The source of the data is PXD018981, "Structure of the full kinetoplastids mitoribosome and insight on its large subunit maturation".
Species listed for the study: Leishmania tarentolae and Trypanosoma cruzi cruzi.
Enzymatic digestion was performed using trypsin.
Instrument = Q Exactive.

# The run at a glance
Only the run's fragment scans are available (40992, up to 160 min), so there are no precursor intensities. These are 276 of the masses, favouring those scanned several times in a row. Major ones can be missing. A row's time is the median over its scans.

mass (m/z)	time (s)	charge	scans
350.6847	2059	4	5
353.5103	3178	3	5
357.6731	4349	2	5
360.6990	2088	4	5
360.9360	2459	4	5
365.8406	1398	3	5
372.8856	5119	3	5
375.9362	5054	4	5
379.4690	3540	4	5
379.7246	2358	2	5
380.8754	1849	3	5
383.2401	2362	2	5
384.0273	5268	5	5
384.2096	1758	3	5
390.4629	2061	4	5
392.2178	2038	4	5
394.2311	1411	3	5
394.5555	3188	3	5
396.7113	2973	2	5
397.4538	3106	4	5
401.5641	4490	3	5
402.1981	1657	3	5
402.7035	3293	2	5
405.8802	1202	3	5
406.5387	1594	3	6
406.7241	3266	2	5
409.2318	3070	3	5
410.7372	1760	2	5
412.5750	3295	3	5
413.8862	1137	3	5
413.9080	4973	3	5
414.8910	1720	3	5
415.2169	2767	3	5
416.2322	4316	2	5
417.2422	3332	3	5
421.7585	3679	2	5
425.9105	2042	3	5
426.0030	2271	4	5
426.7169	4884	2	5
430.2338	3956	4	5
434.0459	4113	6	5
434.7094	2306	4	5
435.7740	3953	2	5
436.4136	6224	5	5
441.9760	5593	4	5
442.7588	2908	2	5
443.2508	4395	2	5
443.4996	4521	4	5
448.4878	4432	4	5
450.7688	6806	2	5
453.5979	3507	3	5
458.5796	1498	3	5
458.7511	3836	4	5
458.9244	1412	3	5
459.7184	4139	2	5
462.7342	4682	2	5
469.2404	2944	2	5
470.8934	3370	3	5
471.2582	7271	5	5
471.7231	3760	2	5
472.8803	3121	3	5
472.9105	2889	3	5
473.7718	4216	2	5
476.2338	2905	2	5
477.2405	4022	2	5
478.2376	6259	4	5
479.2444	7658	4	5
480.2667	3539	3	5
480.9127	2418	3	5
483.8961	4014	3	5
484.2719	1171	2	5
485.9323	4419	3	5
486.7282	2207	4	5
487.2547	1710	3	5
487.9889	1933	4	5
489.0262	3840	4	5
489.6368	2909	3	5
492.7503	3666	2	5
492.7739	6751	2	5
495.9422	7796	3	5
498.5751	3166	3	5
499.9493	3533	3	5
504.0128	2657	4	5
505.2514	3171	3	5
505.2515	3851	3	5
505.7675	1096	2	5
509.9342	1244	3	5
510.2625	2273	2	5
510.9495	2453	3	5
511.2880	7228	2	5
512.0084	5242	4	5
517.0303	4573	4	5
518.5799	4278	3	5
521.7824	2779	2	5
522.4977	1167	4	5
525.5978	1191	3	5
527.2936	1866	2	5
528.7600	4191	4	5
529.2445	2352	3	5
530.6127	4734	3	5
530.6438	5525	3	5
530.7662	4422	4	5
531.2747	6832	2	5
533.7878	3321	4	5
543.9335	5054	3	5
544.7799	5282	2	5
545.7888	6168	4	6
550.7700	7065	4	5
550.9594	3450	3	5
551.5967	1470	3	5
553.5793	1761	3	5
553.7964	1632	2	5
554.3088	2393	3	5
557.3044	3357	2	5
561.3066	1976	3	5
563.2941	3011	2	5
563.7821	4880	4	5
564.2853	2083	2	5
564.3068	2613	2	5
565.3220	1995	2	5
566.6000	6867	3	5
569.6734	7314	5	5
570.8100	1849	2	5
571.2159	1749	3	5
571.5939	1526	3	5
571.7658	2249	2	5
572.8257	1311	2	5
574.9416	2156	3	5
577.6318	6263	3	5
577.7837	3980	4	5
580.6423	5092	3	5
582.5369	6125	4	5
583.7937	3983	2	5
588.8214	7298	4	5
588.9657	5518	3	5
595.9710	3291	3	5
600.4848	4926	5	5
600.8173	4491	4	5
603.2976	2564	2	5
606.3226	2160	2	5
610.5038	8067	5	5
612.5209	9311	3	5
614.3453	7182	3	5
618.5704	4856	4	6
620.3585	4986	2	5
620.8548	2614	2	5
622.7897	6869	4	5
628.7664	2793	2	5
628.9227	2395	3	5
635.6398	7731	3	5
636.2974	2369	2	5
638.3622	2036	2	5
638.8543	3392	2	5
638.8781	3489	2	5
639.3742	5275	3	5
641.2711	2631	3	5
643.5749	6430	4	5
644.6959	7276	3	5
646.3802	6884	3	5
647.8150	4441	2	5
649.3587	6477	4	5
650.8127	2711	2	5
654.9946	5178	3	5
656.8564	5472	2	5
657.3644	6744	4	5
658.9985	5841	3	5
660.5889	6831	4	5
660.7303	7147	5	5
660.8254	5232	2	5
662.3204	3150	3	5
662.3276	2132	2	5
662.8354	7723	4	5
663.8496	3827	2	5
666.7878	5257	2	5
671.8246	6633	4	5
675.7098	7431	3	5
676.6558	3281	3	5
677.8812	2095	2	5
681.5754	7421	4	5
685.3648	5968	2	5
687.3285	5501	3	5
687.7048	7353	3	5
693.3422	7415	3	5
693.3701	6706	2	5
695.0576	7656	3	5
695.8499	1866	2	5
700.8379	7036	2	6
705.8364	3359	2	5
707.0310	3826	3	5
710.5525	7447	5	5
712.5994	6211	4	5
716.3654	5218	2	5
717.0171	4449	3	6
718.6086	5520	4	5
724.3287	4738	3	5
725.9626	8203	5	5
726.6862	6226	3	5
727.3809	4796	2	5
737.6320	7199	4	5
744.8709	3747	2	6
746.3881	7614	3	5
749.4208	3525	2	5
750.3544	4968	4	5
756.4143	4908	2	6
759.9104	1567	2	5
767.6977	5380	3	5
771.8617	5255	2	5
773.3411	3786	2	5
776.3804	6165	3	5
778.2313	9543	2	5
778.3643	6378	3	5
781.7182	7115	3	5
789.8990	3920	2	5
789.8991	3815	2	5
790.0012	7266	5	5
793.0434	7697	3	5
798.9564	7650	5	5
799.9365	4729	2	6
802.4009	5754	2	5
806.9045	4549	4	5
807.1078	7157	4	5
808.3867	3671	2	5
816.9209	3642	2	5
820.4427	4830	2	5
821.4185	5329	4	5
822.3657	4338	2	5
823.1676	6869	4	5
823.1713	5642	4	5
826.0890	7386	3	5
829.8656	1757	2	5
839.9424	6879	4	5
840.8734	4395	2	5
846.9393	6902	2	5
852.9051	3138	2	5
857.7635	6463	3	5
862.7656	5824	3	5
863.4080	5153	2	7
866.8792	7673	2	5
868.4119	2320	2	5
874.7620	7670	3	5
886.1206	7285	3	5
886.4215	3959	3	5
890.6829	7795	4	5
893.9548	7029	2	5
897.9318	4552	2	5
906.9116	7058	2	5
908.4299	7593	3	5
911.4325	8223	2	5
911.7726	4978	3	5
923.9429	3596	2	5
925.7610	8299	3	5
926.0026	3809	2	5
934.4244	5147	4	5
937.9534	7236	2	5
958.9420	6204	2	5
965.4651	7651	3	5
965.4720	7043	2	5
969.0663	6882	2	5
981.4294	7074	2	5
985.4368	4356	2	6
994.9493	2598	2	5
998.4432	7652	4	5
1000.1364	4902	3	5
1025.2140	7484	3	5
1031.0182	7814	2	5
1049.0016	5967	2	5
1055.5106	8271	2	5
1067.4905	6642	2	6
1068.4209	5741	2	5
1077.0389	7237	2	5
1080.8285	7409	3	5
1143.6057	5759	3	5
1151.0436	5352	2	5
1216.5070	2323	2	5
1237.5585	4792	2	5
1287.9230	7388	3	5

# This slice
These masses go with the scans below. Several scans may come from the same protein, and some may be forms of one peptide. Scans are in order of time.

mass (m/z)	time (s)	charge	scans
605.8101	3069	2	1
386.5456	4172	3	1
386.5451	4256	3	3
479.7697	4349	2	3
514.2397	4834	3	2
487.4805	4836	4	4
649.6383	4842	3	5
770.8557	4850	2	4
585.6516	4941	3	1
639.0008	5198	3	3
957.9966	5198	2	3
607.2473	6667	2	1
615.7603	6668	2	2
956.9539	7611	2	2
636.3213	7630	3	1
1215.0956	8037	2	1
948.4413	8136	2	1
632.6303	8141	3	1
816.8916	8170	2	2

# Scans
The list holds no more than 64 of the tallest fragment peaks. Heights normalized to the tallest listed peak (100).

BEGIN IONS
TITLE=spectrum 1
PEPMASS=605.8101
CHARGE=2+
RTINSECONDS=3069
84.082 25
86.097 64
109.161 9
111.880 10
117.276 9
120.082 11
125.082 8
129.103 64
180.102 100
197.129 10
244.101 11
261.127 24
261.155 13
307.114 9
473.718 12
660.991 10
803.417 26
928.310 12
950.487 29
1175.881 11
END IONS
Annotation: imm. K-NH3 = 84.082, imm. L/I = 86.097, imm. F = 120.082, y1-H2O = 129.103, b2-CH4SO = 197.129, b2 = 261.127, y2 = 261.155, y7 = 803.417, y8 = 950.487
Candidate: IM[Oxidation]FAEVKDNK
Match confidence: 90%
Source protein: Uncharacterized protein (LtaPh_2822600, A0A640KM97)

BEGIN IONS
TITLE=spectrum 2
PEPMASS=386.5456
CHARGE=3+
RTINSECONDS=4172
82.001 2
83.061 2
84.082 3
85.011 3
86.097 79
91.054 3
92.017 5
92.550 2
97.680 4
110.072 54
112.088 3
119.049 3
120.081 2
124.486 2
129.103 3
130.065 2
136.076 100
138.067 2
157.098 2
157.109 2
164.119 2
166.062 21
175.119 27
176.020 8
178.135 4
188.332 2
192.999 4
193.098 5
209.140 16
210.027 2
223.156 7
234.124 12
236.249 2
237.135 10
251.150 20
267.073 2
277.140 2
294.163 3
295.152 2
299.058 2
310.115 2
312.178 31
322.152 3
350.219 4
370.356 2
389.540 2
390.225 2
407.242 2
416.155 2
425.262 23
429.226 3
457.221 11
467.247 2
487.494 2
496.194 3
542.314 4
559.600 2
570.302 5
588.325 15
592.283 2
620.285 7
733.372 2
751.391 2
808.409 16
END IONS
Annotation: imm. L/I = 86.097, imm. H = 110.072, imm. R-NH3 = 112.088, int VG-CO = 129.103, imm. Y = 136.076, int VG = 157.098, y1-H2O = 157.109, y1 = 175.119, int HV-CO = 209.140, a2 = 223.156, int HV = 237.135, b2 = 251.150, y2-NH3 = 295.152, y2 = 312.178, b3 = 350.219, b4 = 407.242, y3 = 425.262, int HVGY = 457.221, b5 = 570.302, y4 = 588.325, b6 = 733.372, y5 = 751.391, y6 = 808.409
Candidate: IHVGYYLHR
Match confidence: 99%
Source protein: Large ribosomal subunit protein mL46 N-terminal domain-containing protein (LtaPh_0600300, A0A640KA56)

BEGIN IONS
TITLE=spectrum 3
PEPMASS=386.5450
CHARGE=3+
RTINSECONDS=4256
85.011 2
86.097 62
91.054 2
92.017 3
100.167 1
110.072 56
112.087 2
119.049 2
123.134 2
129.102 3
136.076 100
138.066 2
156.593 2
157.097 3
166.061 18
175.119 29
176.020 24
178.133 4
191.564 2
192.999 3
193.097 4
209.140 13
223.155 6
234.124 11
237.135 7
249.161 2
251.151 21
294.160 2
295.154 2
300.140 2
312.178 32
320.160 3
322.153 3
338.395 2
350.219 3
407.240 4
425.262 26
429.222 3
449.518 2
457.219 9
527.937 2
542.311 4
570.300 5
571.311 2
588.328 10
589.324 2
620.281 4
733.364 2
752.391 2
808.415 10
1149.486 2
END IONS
Same precursor as scan 2. Shared peaks include scan 2's b4, b5, b6, y1, y2, y3, y4 and y6.
Annotation: imm. L/I = 86.097, imm. H = 110.072, imm. R-NH3 = 112.087, int VG-CO = 129.102, imm. Y = 136.076, y2++ = 156.593, int VG = 157.097, y1 = 175.119, int HV-CO = 209.140, a2 = 223.155, int HV = 237.135, b2 = 251.151, y2-NH3 = 295.154, y2 = 312.178, int VGY = 320.160, b3 = 350.219, b4 = 407.240, y3 = 425.262, int HVGY = 457.219, a5 = 542.311, b5 = 570.300, y4 = 588.328, b6 = 733.364, y6 = 808.415
Candidate: IHVGYYLHR
Match confidence: 99%
Source protein: Large ribosomal subunit protein mL46 N-terminal domain-containing protein (LtaPh_0600300, A0A640KA56)

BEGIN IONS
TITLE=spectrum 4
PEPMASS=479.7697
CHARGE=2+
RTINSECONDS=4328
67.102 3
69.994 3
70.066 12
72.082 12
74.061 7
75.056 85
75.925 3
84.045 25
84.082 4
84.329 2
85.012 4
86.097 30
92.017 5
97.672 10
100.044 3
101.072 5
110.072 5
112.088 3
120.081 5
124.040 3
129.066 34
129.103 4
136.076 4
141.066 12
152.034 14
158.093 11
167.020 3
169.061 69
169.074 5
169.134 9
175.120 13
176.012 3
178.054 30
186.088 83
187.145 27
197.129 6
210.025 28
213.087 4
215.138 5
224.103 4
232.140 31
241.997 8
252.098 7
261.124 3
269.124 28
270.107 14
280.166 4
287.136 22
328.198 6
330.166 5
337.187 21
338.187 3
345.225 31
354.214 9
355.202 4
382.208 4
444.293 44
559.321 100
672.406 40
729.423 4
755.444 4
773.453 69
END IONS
Annotation: imm. V = 72.082, imm. T = 74.061, imm. Q-NH3 = 84.045, imm. L/I = 86.097, imm. Q = 101.072, imm. R-NH3 = 112.088, a2 = 158.093, b2-NH3 = 169.061, y1 = 175.120, b2 = 186.088, int TI-CO = 187.145, int TI-H2O = 197.129, int TI = 215.138, y2 = 232.140, b3-H2O = 269.124, b3-NH3 = 270.107, y5++ = 280.166, b3 = 287.136, y3-NH3 = 328.198, int TID = 330.166, y3 = 345.225, b4-H2O = 382.208, y4 = 444.293, y5 = 559.321, y6 = 672.406, y7-H2O = 755.444, y7 = 773.453
Candidate: GQTIDVLGR
Match confidence: 99%
Source protein: Large ribosomal subunit protein mL46 N-terminal domain-containing protein (LtaPh_0600300, A0A640KA56)

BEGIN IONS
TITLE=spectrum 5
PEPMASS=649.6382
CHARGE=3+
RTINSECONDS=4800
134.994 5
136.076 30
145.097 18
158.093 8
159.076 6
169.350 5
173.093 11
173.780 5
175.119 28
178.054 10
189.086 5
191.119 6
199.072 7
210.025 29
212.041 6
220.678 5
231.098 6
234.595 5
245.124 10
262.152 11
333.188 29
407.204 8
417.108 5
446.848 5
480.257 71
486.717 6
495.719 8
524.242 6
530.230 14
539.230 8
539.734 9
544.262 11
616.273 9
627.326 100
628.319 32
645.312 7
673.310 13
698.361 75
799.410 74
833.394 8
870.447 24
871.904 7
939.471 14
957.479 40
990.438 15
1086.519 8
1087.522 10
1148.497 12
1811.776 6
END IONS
Annotation: imm. Y = 136.076, int AT-CO = 145.097, y1-NH3 = 158.093, int SA = 159.076, int AT = 173.093, y1 = 175.119, int ST = 189.086, int TE = 231.098, y2-NH3 = 245.124, y2 = 262.152, y3 = 333.188, b3 = 407.204, y4 = 480.257, b8-H2O++ = 486.717, b8++ = 495.719, b9-H2O++ = 530.230, b9++ = 539.230, b9++ isotope = 539.734, b4 = 544.262, b11-H2O++ = 616.273, y5 = 627.326, a5 = 645.312, b5 = 673.310, y6 = 698.361, y7 = 799.410, y8 = 870.447, y9-H2O = 939.471, y9 = 957.479, b8 = 990.438, y10 = 1086.519, y10 isotope = 1087.522, b10 = 1148.497
Candidate: YSRHESTESATAFFASR
Match confidence: 99%
Source protein: Large ribosomal subunit protein mL46 N-terminal domain-containing protein (LtaPh_0600300, A0A640KA56)

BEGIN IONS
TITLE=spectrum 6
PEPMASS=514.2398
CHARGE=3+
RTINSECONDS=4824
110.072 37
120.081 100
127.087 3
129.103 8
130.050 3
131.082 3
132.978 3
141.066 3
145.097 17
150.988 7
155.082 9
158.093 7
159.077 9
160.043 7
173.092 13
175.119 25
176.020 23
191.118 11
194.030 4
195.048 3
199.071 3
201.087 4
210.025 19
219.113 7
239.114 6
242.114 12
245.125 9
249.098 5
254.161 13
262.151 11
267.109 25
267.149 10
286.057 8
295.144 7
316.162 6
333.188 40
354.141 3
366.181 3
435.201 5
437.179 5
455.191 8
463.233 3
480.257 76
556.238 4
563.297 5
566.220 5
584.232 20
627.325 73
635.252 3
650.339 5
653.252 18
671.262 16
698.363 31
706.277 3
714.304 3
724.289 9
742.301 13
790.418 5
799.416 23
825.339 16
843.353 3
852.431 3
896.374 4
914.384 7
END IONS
Relative to scan 5, the neutral mass is about 406.20 Da lighter. The peaks in common include that scan's y1, y2, y3, y4, y5, y6 and y7. Moved by the same mass: that scan's b5 to 267.109 (b2 here), b8 to 584.232 (b5 here), b10 to 742.301 (b7 here).
Annotation: imm. H = 110.072, imm. F = 120.081, int SA-CO = 131.082, int SA-H2O = 141.066, int AT-CO = 145.097, int AT-H2O = 155.082, y1-NH3 = 158.093, int SA = 159.077, int AT = 173.092, y1 = 175.119, int AF-CO = 191.118, int AF = 219.113, a2 = 239.114, y2-NH3 = 245.125, b2-H2O = 249.098, y2 = 262.151, b2 = 267.109, int FF-CO = 267.149, int FF = 295.144, y3-NH3 = 316.162, y3 = 333.188, b3 = 354.141, int AFF = 366.181, b4-H2O = 437.179, b4 = 455.191, y4-NH3 = 463.233, y4 = 480.257, a5 = 556.238, b5-H2O = 566.220, b5 = 584.232, y5 = 627.325, b6-H2O = 653.252, b6 = 671.262, y6 = 698.363, a7 = 714.304, b7-H2O = 724.289, b7 = 742.301, y7 = 799.416, b8-H2O = 825.339, b8 = 843.353, y8-H2O = 852.431, b9-H2O = 896.374, b9 = 914.384
Candidate: HESTESATAFFASR
Match confidence: 99%
Source protein: Large ribosomal subunit protein mL46 N-terminal domain-containing protein (LtaPh_0600300, A0A640KA56)

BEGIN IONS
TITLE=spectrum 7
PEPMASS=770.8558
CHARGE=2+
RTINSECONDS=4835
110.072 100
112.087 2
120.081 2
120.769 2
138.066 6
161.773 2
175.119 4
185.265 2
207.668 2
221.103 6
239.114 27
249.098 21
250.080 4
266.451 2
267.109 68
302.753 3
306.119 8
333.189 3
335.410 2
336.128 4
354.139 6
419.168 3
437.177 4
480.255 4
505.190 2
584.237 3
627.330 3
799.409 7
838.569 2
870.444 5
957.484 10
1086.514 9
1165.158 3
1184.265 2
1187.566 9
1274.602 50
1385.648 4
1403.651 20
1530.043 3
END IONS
Same neutral mass as scan 6, at another charge and at about the same time. The peaks in common include that scan's b2, b3, b5, y1, y3, y4, y5 and y7.
Annotation: imm. H = 110.072, imm. R-NH3 = 112.087, imm. F = 120.081, y1 = 175.119, a2 = 239.114, b2-H2O = 249.098, b2 = 267.109, y3 = 333.189, b3-H2O = 336.128, b3 = 354.139, b4-H2O = 437.177, y4 = 480.255, b5 = 584.237, y5 = 627.330, y7 = 799.409, y8 = 870.444, y9 = 957.484, y10 = 1086.514, y11 = 1187.566, y12 = 1274.602, y13-H2O = 1385.648, y13 = 1403.651
Candidate: HESTESATAFFASR
Match confidence: 99%
Source protein: Large ribosomal subunit protein mL46 N-terminal domain-containing protein (LtaPh_0600300, A0A640KA56)

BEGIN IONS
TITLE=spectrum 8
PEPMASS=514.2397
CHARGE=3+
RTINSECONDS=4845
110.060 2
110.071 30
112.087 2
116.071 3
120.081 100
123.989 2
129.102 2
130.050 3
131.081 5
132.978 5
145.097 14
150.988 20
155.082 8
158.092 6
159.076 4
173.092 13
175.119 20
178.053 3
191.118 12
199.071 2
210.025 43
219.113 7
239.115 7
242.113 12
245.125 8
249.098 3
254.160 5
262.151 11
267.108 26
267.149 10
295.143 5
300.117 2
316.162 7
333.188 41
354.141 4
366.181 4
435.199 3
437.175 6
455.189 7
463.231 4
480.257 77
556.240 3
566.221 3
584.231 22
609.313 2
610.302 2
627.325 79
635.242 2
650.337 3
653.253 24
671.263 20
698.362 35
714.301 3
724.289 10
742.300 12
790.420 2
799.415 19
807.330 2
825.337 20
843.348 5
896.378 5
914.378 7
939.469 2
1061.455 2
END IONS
Same neutral mass as scan 7, at another charge and at about the same time. The peaks in common include that scan's b2, b3, b5, y1, y3, y4, y5 and y7.
Annotation: imm. H = 110.071, imm. R-NH3 = 112.087, imm. F = 120.081, int SA-CO = 131.081, int AT-CO = 145.097, int AT-H2O = 155.082, y1-NH3 = 158.092, int SA = 159.076, int AT = 173.092, y1 = 175.119, int AF-CO = 191.118, int AF = 219.113, a2 = 239.115, y2-NH3 = 245.125, b2-H2O = 249.098, y2 = 262.151, b2 = 267.108, int FF-CO = 267.149, int FF = 295.143, y3-NH3 = 316.162, y3 = 333.188, b3 = 354.141, int AFF = 366.181, b4-H2O = 437.175, b4 = 455.189, y4-NH3 = 463.231, y4 = 480.257, a5 = 556.240, b5-H2O = 566.221, b5 = 584.231, y5-H2O = 609.313, y5-NH3 = 610.302, y5 = 627.325, b6-H2O = 653.253, b6 = 671.263, y6 = 698.362, a7 = 714.301, b7-H2O = 724.289, b7 = 742.300, y7 = 799.415, b8-H2O = 825.337, b8 = 843.348, b9-H2O = 896.378, b9 = 914.378, y9-H2O = 939.469, b10 = 1061.455
Candidate: HESTESATAFFASR
Match confidence: 99%
Source protein: Large ribosomal subunit protein mL46 N-terminal domain-containing protein (LtaPh_0600300, A0A640KA56)

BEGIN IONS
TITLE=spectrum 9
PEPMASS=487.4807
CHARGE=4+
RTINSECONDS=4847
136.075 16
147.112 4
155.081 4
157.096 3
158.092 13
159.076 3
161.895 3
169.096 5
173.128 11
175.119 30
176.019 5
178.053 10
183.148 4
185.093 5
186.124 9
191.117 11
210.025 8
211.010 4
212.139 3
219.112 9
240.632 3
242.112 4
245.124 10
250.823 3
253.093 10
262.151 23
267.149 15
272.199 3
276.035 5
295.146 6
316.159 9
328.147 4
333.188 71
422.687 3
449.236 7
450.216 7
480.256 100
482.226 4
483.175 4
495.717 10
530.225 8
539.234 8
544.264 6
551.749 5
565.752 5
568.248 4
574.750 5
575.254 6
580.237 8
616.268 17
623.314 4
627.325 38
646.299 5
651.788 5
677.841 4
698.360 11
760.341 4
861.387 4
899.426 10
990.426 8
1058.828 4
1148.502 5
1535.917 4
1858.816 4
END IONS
Same neutral mass as scan 5, in a different charge state. Shared peaks include scan 5's b9++, b10, y1, y2, y3, y4, y5 and y6.
Annotation: imm. Y = 136.075, y1-NH3 = 158.092, int SA = 159.076, y1 = 175.119, int AF-CO = 191.117, int AF = 219.112, y4++ = 240.632, y2-NH3 = 245.124, y2 = 262.151, int FF-CO = 267.149, int FF = 295.146, y3-NH3 = 316.159, b5-H2O++ = 328.147, y3 = 333.188, b7-NH3++ = 422.687, y4 = 480.256, b8++ = 495.717, b9-H2O++ = 530.225, b9++ = 539.234, b4 = 544.264, b10-H2O++ = 565.752, b10++ = 574.750, b10++ isotope = 575.254, b11-H2O++ = 616.268, y5 = 627.325, b12-H2O++ = 651.788, y6 = 698.360, b6 = 760.341, b7 = 861.387, b8 = 990.426, b10 = 1148.502
Candidate: YSRHESTESATAFFASR
Match confidence: 99%
Source protein: Large ribosomal subunit protein mL46 N-terminal domain-containing protein (LtaPh_0600300, A0A640KA56)

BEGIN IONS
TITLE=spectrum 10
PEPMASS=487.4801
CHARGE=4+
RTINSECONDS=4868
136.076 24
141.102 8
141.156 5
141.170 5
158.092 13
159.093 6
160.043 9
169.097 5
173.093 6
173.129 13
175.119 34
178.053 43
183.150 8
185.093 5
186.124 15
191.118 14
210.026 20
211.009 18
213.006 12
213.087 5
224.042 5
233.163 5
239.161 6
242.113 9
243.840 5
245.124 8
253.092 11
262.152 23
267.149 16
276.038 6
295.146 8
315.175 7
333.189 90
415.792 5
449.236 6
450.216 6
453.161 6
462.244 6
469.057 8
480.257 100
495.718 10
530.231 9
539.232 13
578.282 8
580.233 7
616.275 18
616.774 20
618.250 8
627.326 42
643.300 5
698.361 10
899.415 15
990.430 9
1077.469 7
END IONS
Same neutral mass as scan 5, in a different charge state. Shared peaks include that scan's b8++, b9++, y1, y2, y3, y4, y5 and y6.
Annotation: imm. Y = 136.076, y1-NH3 = 158.092, int AT = 173.093, y1 = 175.119, y2-NH3 = 245.124, y2 = 262.152, int FF-CO = 267.149, int FF = 295.146, y3-H2O = 315.175, y3 = 333.189, y4-H2O = 462.244, y4 = 480.257, b8++ = 495.718, b9-H2O++ = 530.231, b9++ = 539.232, b11-H2O++ = 616.275, b11-H2O++ isotope = 616.774, y5 = 627.326, y6 = 698.361, b8 = 990.430, b9 = 1077.469
Candidate: YSRHESTESATAFFASR
Match confidence: 99%
Source protein: Large ribosomal subunit protein mL46 N-terminal domain-containing protein (LtaPh_0600300, A0A640KA56)

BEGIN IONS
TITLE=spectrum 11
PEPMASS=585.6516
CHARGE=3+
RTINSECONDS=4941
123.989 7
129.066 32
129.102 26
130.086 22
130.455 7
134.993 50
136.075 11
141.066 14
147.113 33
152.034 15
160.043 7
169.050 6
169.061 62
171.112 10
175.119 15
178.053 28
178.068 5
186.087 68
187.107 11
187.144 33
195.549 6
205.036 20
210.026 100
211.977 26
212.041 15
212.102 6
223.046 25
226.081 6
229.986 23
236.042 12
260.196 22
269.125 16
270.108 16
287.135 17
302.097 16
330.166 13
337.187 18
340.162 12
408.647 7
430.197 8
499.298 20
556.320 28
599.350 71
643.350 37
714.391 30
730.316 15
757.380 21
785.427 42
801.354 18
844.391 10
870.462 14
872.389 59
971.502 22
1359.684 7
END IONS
Annotation: y1-H2O = 129.102, y1-NH3 = 130.086, y1 = 147.113, b2-NH3 = 169.061, b2 = 186.087, y2 = 260.196, b3-H2O = 269.125, b3-NH3 = 270.108, b3 = 287.135, int TID = 330.166, int PNQ = 340.162, y5 = 599.350, y14++ = 785.427
Candidate: GQTIDVLGRTDPNQIK
Match confidence: 90%
Source protein: Large ribosomal subunit protein mL46 N-terminal domain-containing protein (LtaPh_0600300, A0A640KA56)
Apparently also in the isolation window: HYGGSLDAAVAASGPGVAR, charge 3, m/z 585.96; its peaks: y1 = 175.119, y5 = 499.298, y6 = 556.320, y7 = 643.350, y8 = 714.391, b7 = 730.316, b8 = 801.354, b9 = 872.389

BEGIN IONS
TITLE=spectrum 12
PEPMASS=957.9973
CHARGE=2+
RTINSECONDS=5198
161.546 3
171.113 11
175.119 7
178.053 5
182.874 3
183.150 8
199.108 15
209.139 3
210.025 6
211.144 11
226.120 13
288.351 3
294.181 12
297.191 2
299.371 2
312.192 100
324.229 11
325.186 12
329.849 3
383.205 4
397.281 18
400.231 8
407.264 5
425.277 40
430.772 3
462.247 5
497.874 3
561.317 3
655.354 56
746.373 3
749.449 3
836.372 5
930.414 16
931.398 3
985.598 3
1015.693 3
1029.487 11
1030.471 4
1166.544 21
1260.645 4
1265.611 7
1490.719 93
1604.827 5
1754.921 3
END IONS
Annotation: a2 = 171.113, y1 = 175.119, int PI-CO = 183.150, b2 = 199.108, int PI = 211.144, int PQ = 226.120, b3-H2O = 294.181, b3 = 312.192, int PII = 324.229, int PQV = 325.186, y3-NH3 = 383.205, a4 = 397.281, y3 = 400.231, b4-H2O = 407.264, b4 = 425.277, int PQVH = 462.247, int PQVHV = 561.317, y6 = 655.354, b7 = 749.449, y8 = 930.414, b9 = 985.598, y9 = 1029.487, y10 = 1166.544, b11 = 1260.645, y11 = 1265.611, y13 = 1490.719
Candidate: TPIIPQVHVC[Carbamidomethyl]DGPTPQR
Match confidence: 99%
Source protein: Large ribosomal subunit protein mL46 N-terminal domain-containing protein (LtaPh_0600300, A0A640KA56)

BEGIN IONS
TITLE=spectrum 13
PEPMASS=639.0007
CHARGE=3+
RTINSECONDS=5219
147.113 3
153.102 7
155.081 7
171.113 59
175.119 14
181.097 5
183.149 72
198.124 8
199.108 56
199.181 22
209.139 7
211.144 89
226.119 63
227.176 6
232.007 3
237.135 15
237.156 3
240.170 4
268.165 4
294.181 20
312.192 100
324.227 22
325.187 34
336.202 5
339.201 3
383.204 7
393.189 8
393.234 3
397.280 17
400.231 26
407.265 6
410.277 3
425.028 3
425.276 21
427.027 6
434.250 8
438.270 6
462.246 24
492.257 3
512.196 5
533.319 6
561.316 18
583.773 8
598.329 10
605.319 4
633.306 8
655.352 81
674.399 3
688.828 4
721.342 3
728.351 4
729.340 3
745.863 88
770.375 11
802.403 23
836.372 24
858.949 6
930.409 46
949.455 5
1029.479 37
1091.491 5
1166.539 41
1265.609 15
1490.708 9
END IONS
The same neutral mass as scan 12, in a different charge state and at about the same time. Recurring here: that scan's y1, y3, y6, y8, y9, y10, y11 and y13.
Annotation: int GP = 155.081, a2 = 171.113, y1 = 175.119, b2-H2O = 181.097, int PI-CO = 183.149, int PQ-CO = 198.124, b2 = 199.108, int II-CO = 199.181, int VH-CO = 209.139, int PI = 211.144, int PQ = 226.119, int II = 227.176, int VH = 237.135, b3-H2O = 294.181, b3 = 312.192, int PII = 324.227, int PQV = 325.187, int VHV = 336.202, int IPQ = 339.201, y3-NH3 = 383.204, a4 = 397.280, y3 = 400.231, b4-H2O = 407.265, b4 = 425.276, int IPQV = 438.270, int PQVH = 462.246, int HVC[Carbamidomethyl]D = 512.196, int PQVHV = 561.316, y10++ = 583.773, y5 = 598.329, y16+++ = 605.319, y11++ = 633.306, y6 = 655.352, y12-NH3++ = 688.828, int PQVHVC[Carbamidomethyl] = 721.342, y13++ = 745.863, y7 = 770.375, y14++ = 802.403, y15++ = 858.949, y8 = 930.409, y9 = 1029.479, y10 = 1166.539, y11 = 1265.609, y13 = 1490.708
Candidate: TPIIPQVHVC[Carbamidomethyl]DGPTPQR
Match confidence: 99%
Source protein: Large ribosomal subunit protein mL46 N-terminal domain-containing protein (LtaPh_0600300, A0A640KA56)

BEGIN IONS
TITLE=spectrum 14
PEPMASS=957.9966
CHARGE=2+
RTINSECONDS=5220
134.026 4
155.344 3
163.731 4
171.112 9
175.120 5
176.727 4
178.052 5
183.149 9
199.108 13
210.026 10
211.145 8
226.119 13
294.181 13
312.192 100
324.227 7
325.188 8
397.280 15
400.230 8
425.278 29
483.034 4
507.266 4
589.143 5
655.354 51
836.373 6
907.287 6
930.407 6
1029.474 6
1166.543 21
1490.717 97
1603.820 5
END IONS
The same precursor as scan 12 and at about the same time. The peaks in common include scan 12's b4, y1, y3, y6, y8, y9, y10 and y13.
Annotation: a2 = 171.112, y1 = 175.120, int PI-CO = 183.149, b2 = 199.108, int PI = 211.145, int PQ = 226.119, b3-H2O = 294.181, b3 = 312.192, int PII = 324.227, int PQV = 325.188, a4 = 397.280, y3 = 400.230, b4 = 425.278, y6 = 655.354, y8 = 930.407, y9 = 1029.474, y10 = 1166.543, y13 = 1490.717, y14 = 1603.820
Candidate: TPIIPQVHVC[Carbamidomethyl]DGPTPQR
Match confidence: 99%
Source protein: Large ribosomal subunit protein mL46 N-terminal domain-containing protein (LtaPh_0600300, A0A640KA56)

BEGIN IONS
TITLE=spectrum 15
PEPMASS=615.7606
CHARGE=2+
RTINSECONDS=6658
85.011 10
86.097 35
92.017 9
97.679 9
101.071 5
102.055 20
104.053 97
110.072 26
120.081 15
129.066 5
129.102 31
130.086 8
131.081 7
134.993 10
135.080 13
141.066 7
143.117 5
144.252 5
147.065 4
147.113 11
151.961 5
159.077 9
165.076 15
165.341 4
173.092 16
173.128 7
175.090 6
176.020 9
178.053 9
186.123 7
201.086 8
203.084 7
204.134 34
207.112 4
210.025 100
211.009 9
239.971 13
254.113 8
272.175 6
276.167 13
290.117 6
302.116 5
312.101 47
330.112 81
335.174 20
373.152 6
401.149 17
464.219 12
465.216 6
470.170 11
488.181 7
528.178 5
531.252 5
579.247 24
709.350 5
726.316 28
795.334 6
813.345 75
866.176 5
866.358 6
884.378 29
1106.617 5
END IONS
Annotation: a1 = 101.071, imm. E = 102.055, imm. M = 104.053, imm. F = 120.081, y1-H2O = 129.102, y1-NH3 = 130.086, int AS-CO = 131.081, int AS-H2O = 141.066, y1 = 147.113, int AS = 159.077, int MA-CO = 175.090, y2-H2O = 186.123, int MA = 203.084, y2 = 204.134, int SMA = 290.117, b3-NH3 = 330.112, y3 = 335.174, b4-NH3 = 401.149, y4 = 464.219, b5-NH3 = 488.181, y5 = 579.247, y6 = 726.316, y7-H2O = 795.334, y7 = 813.345, y8-H2O = 866.358, y8 = 884.378
Candidate: QSMASFDEMGK
Match confidence: 99%
Source protein: Uncharacterized protein (LtaPh_2822600, A0A640KM97)

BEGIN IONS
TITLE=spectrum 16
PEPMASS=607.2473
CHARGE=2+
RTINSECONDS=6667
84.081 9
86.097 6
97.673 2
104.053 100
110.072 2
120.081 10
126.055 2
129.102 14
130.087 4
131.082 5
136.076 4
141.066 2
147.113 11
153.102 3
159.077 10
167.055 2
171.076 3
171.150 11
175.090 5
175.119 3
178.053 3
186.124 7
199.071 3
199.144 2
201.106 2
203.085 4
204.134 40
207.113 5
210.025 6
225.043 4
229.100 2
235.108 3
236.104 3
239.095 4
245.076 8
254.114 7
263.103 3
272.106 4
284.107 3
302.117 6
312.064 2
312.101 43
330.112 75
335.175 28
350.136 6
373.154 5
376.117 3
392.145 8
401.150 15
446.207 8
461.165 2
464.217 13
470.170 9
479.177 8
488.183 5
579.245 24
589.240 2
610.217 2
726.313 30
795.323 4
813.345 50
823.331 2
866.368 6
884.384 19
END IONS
Compared with scan 15, the neutral mass is about 17.03 Da lighter. The peaks in common include that scan's y1, y2, y3, y4, y5, y6, y7 and y8.
Annotation: imm. K-NH3 = 84.081, imm. M = 104.053, imm. F = 120.081, y1-H2O = 129.102, y1-NH3 = 130.087, int AS-CO = 131.082, int AS-H2O = 141.066, y1 = 147.113, int AS = 159.077, a2 = 171.076, int MA-CO = 175.090, y2-H2O = 186.124, b2 = 199.071, int MA = 203.085, y2 = 204.134, int SF-CO = 207.113, int SF = 235.108, int DE = 245.076, int FD = 263.103, a3 = 302.117, b3-H2O = 312.101, b3 = 330.112, y3 = 335.175, int SFD = 350.136, a4 = 373.154, int DEM = 376.117, int FDE = 392.145, b4 = 401.150, y4-H2O = 446.207, y4 = 464.217, b5-H2O = 470.170, int SFDE = 479.177, b5 = 488.183, y5 = 579.245, y6 = 726.313, y7 = 813.345, y8-H2O = 866.368, y8 = 884.384
Candidate: [Gln->pyro-Glu]-QSMASFDEMGK
Match confidence: 99%
Source protein: Uncharacterized protein (LtaPh_2822600, A0A640KM97)

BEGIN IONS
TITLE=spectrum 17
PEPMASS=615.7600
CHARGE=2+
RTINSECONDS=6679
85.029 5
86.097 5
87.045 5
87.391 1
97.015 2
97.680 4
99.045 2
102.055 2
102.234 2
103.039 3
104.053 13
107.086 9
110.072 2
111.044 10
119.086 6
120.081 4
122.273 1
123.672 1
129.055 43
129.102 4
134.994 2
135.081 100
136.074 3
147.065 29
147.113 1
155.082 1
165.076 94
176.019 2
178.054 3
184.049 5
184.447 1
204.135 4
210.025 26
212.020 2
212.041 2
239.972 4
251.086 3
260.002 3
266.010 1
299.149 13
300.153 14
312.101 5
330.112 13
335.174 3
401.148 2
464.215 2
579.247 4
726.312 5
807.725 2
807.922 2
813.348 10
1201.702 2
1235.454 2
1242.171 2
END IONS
The same precursor as scan 15 and at about the same time. Recurring here: that scan's y1, y2, y3, y4, y5, y6 and y7.
Annotation: imm. E = 102.055, imm. M = 104.053, imm. F = 120.081, y1-H2O = 129.102, y1 = 147.113, y2 = 204.135, b3-NH3 = 330.112, y3 = 335.174, b4-NH3 = 401.148, y4 = 464.215, y5 = 579.247, y6 = 726.312, y7 = 813.348
Candidate: QSMASFDEMGK
Match confidence: 90%
Source protein: Uncharacterized protein (LtaPh_2822600, A0A640KM97)

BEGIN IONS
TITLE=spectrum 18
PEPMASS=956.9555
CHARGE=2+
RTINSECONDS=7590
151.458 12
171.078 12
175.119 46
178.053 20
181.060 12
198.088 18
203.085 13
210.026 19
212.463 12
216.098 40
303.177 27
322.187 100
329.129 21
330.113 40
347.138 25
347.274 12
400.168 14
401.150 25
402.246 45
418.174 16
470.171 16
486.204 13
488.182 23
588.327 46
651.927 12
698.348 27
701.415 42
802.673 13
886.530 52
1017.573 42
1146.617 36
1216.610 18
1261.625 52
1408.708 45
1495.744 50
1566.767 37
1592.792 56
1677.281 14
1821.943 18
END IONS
Compared with scan 15, the neutral mass is about 682.39 Da heavier. Shifted by that mass: scan 15's y2 to 886.530 (y7 here), y3 to 1017.573 (y8 here), y4 to 1146.617 (y9 here), y5 to 1261.625 (y10 here), y6 to 1408.708 (y11 here).
Annotation: y1 = 175.119, b2-H2O = 198.088, int MA = 203.085, b2 = 216.098, y2 = 303.177, b3-H2O = 329.129, b3-NH3 = 330.113, b3 = 347.138, b4-H2O = 400.168, b4-NH3 = 401.150, y3 = 402.246, b4 = 418.174, b5-NH3 = 488.182, y4 = 588.327, y5 = 701.415, y7 = 886.530, y8 = 1017.573, y9 = 1146.617, y10 = 1261.625, y11 = 1408.708, y12 = 1495.744, y13 = 1566.767
Candidate: QSMASFDEMGKLWVQR
Match confidence: 99%
Source protein: Uncharacterized protein (LtaPh_2822600, A0A640KM97)

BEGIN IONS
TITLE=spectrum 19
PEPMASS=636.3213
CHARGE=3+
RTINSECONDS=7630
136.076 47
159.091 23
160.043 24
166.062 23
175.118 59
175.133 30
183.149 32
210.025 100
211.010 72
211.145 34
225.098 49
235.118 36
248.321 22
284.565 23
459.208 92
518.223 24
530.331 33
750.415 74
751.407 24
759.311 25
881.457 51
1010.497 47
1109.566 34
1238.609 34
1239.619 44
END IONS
Annotation: imm. Y = 136.076, y1 = 175.118, int PL-CO = 183.149, int PL = 211.145, b2 = 225.098, int PH = 235.118, b4 = 459.208, y4 = 530.331, y6 = 750.415, y7 = 881.457, y8 = 1010.497, y9 = 1109.566, y10 = 1238.609, y10 isotope = 1239.619
Candidate: HSPHPLEVEMGYLLER
Match confidence: 99%
Source protein: Large ribosomal subunit protein mL46 N-terminal domain-containing protein (LtaPh_0600300, A0A640KA56)

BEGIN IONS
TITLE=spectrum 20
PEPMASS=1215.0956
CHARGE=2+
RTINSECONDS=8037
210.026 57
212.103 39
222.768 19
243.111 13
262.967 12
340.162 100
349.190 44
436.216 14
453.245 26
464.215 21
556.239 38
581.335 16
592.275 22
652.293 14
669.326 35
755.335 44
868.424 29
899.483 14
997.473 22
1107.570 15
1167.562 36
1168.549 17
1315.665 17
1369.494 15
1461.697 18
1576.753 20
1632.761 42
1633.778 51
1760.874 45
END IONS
Annotation: int PN = 212.103, int PNQ = 340.162, y3 = 349.190, int PNQI = 453.245, y4 = 464.215, b5 = 556.239, y5 = 592.275, b6-NH3 = 652.293, b6 = 669.326, y6 = 755.335, y7 = 868.424, y8 = 997.473, y10 = 1167.562, y12 = 1461.697, y14 = 1632.761, y14 isotope = 1633.778, y15 = 1760.874
Candidate: TDPNQIKGNFFGLELYQDAMK
Match confidence: 99%
Source protein: Large ribosomal subunit protein mL46 N-terminal domain-containing protein (LtaPh_0600300, A0A640KA56)

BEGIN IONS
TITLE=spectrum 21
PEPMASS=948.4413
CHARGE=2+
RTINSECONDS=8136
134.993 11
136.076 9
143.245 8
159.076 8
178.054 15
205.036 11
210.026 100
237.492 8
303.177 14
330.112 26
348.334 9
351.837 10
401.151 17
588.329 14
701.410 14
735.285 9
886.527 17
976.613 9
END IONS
Relative to scan 18, this peptide measures about 17.03 Da lighter. Shared peaks include that scan's y2, y4, y5 and y7. Moved by the same mass: that scan's b3 to 330.112, b4 to 401.151.
Annotation: y2 = 303.177, b3 = 330.112, b4 = 401.151, y4 = 588.329, y5 = 701.410, y7 = 886.527
Candidate: [Gln->pyro-Glu]-QSMASFDEMGKLWVQR
Match confidence: 90%
Source protein: Uncharacterized protein (LtaPh_2822600, A0A640KM97)

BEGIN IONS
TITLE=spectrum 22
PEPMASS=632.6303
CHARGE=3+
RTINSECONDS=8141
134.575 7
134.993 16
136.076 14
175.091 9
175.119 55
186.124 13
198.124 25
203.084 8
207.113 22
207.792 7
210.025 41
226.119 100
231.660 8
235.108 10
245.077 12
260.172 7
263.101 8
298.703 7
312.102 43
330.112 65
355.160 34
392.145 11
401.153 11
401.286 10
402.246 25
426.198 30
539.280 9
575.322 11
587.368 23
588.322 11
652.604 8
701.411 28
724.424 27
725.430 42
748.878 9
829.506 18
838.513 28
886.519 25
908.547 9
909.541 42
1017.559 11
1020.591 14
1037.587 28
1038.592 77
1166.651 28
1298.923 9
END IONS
The same neutral mass as scan 21, at another charge and at about the same time. The peaks in common include scan 21's b3, b4, y4, y5 and y7.
Annotation: y1 = 175.119, b3-H2O = 312.102, b3 = 330.112, int FDE = 392.145, b4 = 401.153, y3 = 402.246, y4 = 588.322, y5 = 701.411, y6 = 829.506, y7 = 886.519, y8 = 1017.559
Candidate: [Gln->pyro-Glu]-QSMASFDEMGKLWVQR
Match confidence: 99%
Source protein: Uncharacterized protein (LtaPh_2822600, A0A640KM97)

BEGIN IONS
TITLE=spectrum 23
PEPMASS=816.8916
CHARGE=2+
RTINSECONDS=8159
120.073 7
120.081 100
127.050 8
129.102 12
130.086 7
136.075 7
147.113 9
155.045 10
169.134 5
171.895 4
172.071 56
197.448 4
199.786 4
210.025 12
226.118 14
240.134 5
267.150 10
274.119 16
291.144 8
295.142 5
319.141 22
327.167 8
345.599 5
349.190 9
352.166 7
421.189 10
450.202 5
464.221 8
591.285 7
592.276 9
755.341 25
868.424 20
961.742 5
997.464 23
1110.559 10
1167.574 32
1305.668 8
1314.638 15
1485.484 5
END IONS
Against scan 20, this peptide measures about 796.41 Da lighter. The peaks in common include that scan's y3, y4, y5, y6, y7, y8 and y10.
Annotation: imm. F = 120.081, y1-H2O = 129.102, y1-NH3 = 130.086, imm. Y = 136.075, y1 = 147.113, b2-NH3 = 155.045, b2 = 172.071, int FF-CO = 267.150, a3 = 291.144, int FF = 295.142, b3 = 319.141, y3 = 349.190, int FFG = 352.166, y4 = 464.221, y5 = 592.276, y6 = 755.341, y7 = 868.424, y8 = 997.464, y9 = 1110.559, y10 = 1167.574, y11 = 1314.638
Candidate: GNFFGLELYQDAMK
Match confidence: 99%
Source protein: Large ribosomal subunit protein mL46 N-terminal domain-containing protein (LtaPh_0600300, A0A640KA56)

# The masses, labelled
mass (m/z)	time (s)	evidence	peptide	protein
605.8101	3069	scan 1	IM[Oxidation]FAEVKDNK	Uncharacterized protein (A0A640KM97)
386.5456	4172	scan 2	IHVGYYLHR	Large ribosomal subunit protein mL46 N-terminal domain-containing protein (A0A640KA56)
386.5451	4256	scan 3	IHVGYYLHR	Large ribosomal subunit protein mL46 N-terminal domain-containing protein (A0A640KA56)
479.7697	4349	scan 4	GQTIDVLGR	Large ribosomal subunit protein mL46 N-terminal domain-containing protein (A0A640KA56)
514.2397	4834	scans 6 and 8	HESTESATAFFASR	Large ribosomal subunit protein mL46 N-terminal domain-containing protein (A0A640KA56)
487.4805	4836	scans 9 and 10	YSRHESTESATAFFASR	Large ribosomal subunit protein mL46 N-terminal domain-containing protein (A0A640KA56)
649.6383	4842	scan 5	YSRHESTESATAFFASR	Large ribosomal subunit protein mL46 N-terminal domain-containing protein (A0A640KA56)
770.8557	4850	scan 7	HESTESATAFFASR	Large ribosomal subunit protein mL46 N-terminal domain-containing protein (A0A640KA56)
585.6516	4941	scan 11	GQTIDVLGRTDPNQIK	Large ribosomal subunit protein mL46 N-terminal domain-containing protein (A0A640KA56)
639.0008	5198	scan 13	TPIIPQVHVC[Carbamidomethyl]DGPTPQR	Large ribosomal subunit protein mL46 N-terminal domain-containing protein (A0A640KA56)
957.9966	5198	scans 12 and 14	TPIIPQVHVC[Carbamidomethyl]DGPTPQR	Large ribosomal subunit protein mL46 N-terminal domain-containing protein (A0A640KA56)
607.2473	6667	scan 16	[Gln->pyro-Glu]-QSMASFDEMGK	Uncharacterized protein (A0A640KM97)
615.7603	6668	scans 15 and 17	QSMASFDEMGK	Uncharacterized protein (A0A640KM97)
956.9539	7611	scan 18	QSMASFDEMGKLWVQR	Uncharacterized protein (A0A640KM97)
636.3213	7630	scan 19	HSPHPLEVEMGYLLER	Large ribosomal subunit protein mL46 N-terminal domain-containing protein (A0A640KA56)
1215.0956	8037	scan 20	TDPNQIKGNFFGLELYQDAMK	Large ribosomal subunit protein mL46 N-terminal domain-containing protein (A0A640KA56)
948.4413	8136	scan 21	[Gln->pyro-Glu]-QSMASFDEMGKLWVQR	Uncharacterized protein (A0A640KM97)
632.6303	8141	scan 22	[Gln->pyro-Glu]-QSMASFDEMGKLWVQR	Uncharacterized protein (A0A640KM97)
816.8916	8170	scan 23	GNFFGLELYQDAMK	Large ribosomal subunit protein mL46 N-terminal domain-containing protein (A0A640KA56)

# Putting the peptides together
- Scans 1, 15, 16, 17, 18, 21 and 22: 3 peptides of Uncharacterized protein (LtaPh_2822600, A0A640KM97). These scans cover residues 292-301 and 306-321 of its 330 residues.
- Scans 2, 3, 4, 5, 6, 7, 8, 9, 10, 11, 12, 13, 14, 19, 20 and 23: 9 peptides of Large ribosomal subunit protein mL46 N-terminal domain-containing protein (LtaPh_0600300, A0A640KA56). These scans cover residues 122-147, 153-168 and 173-219 of its 382 residues.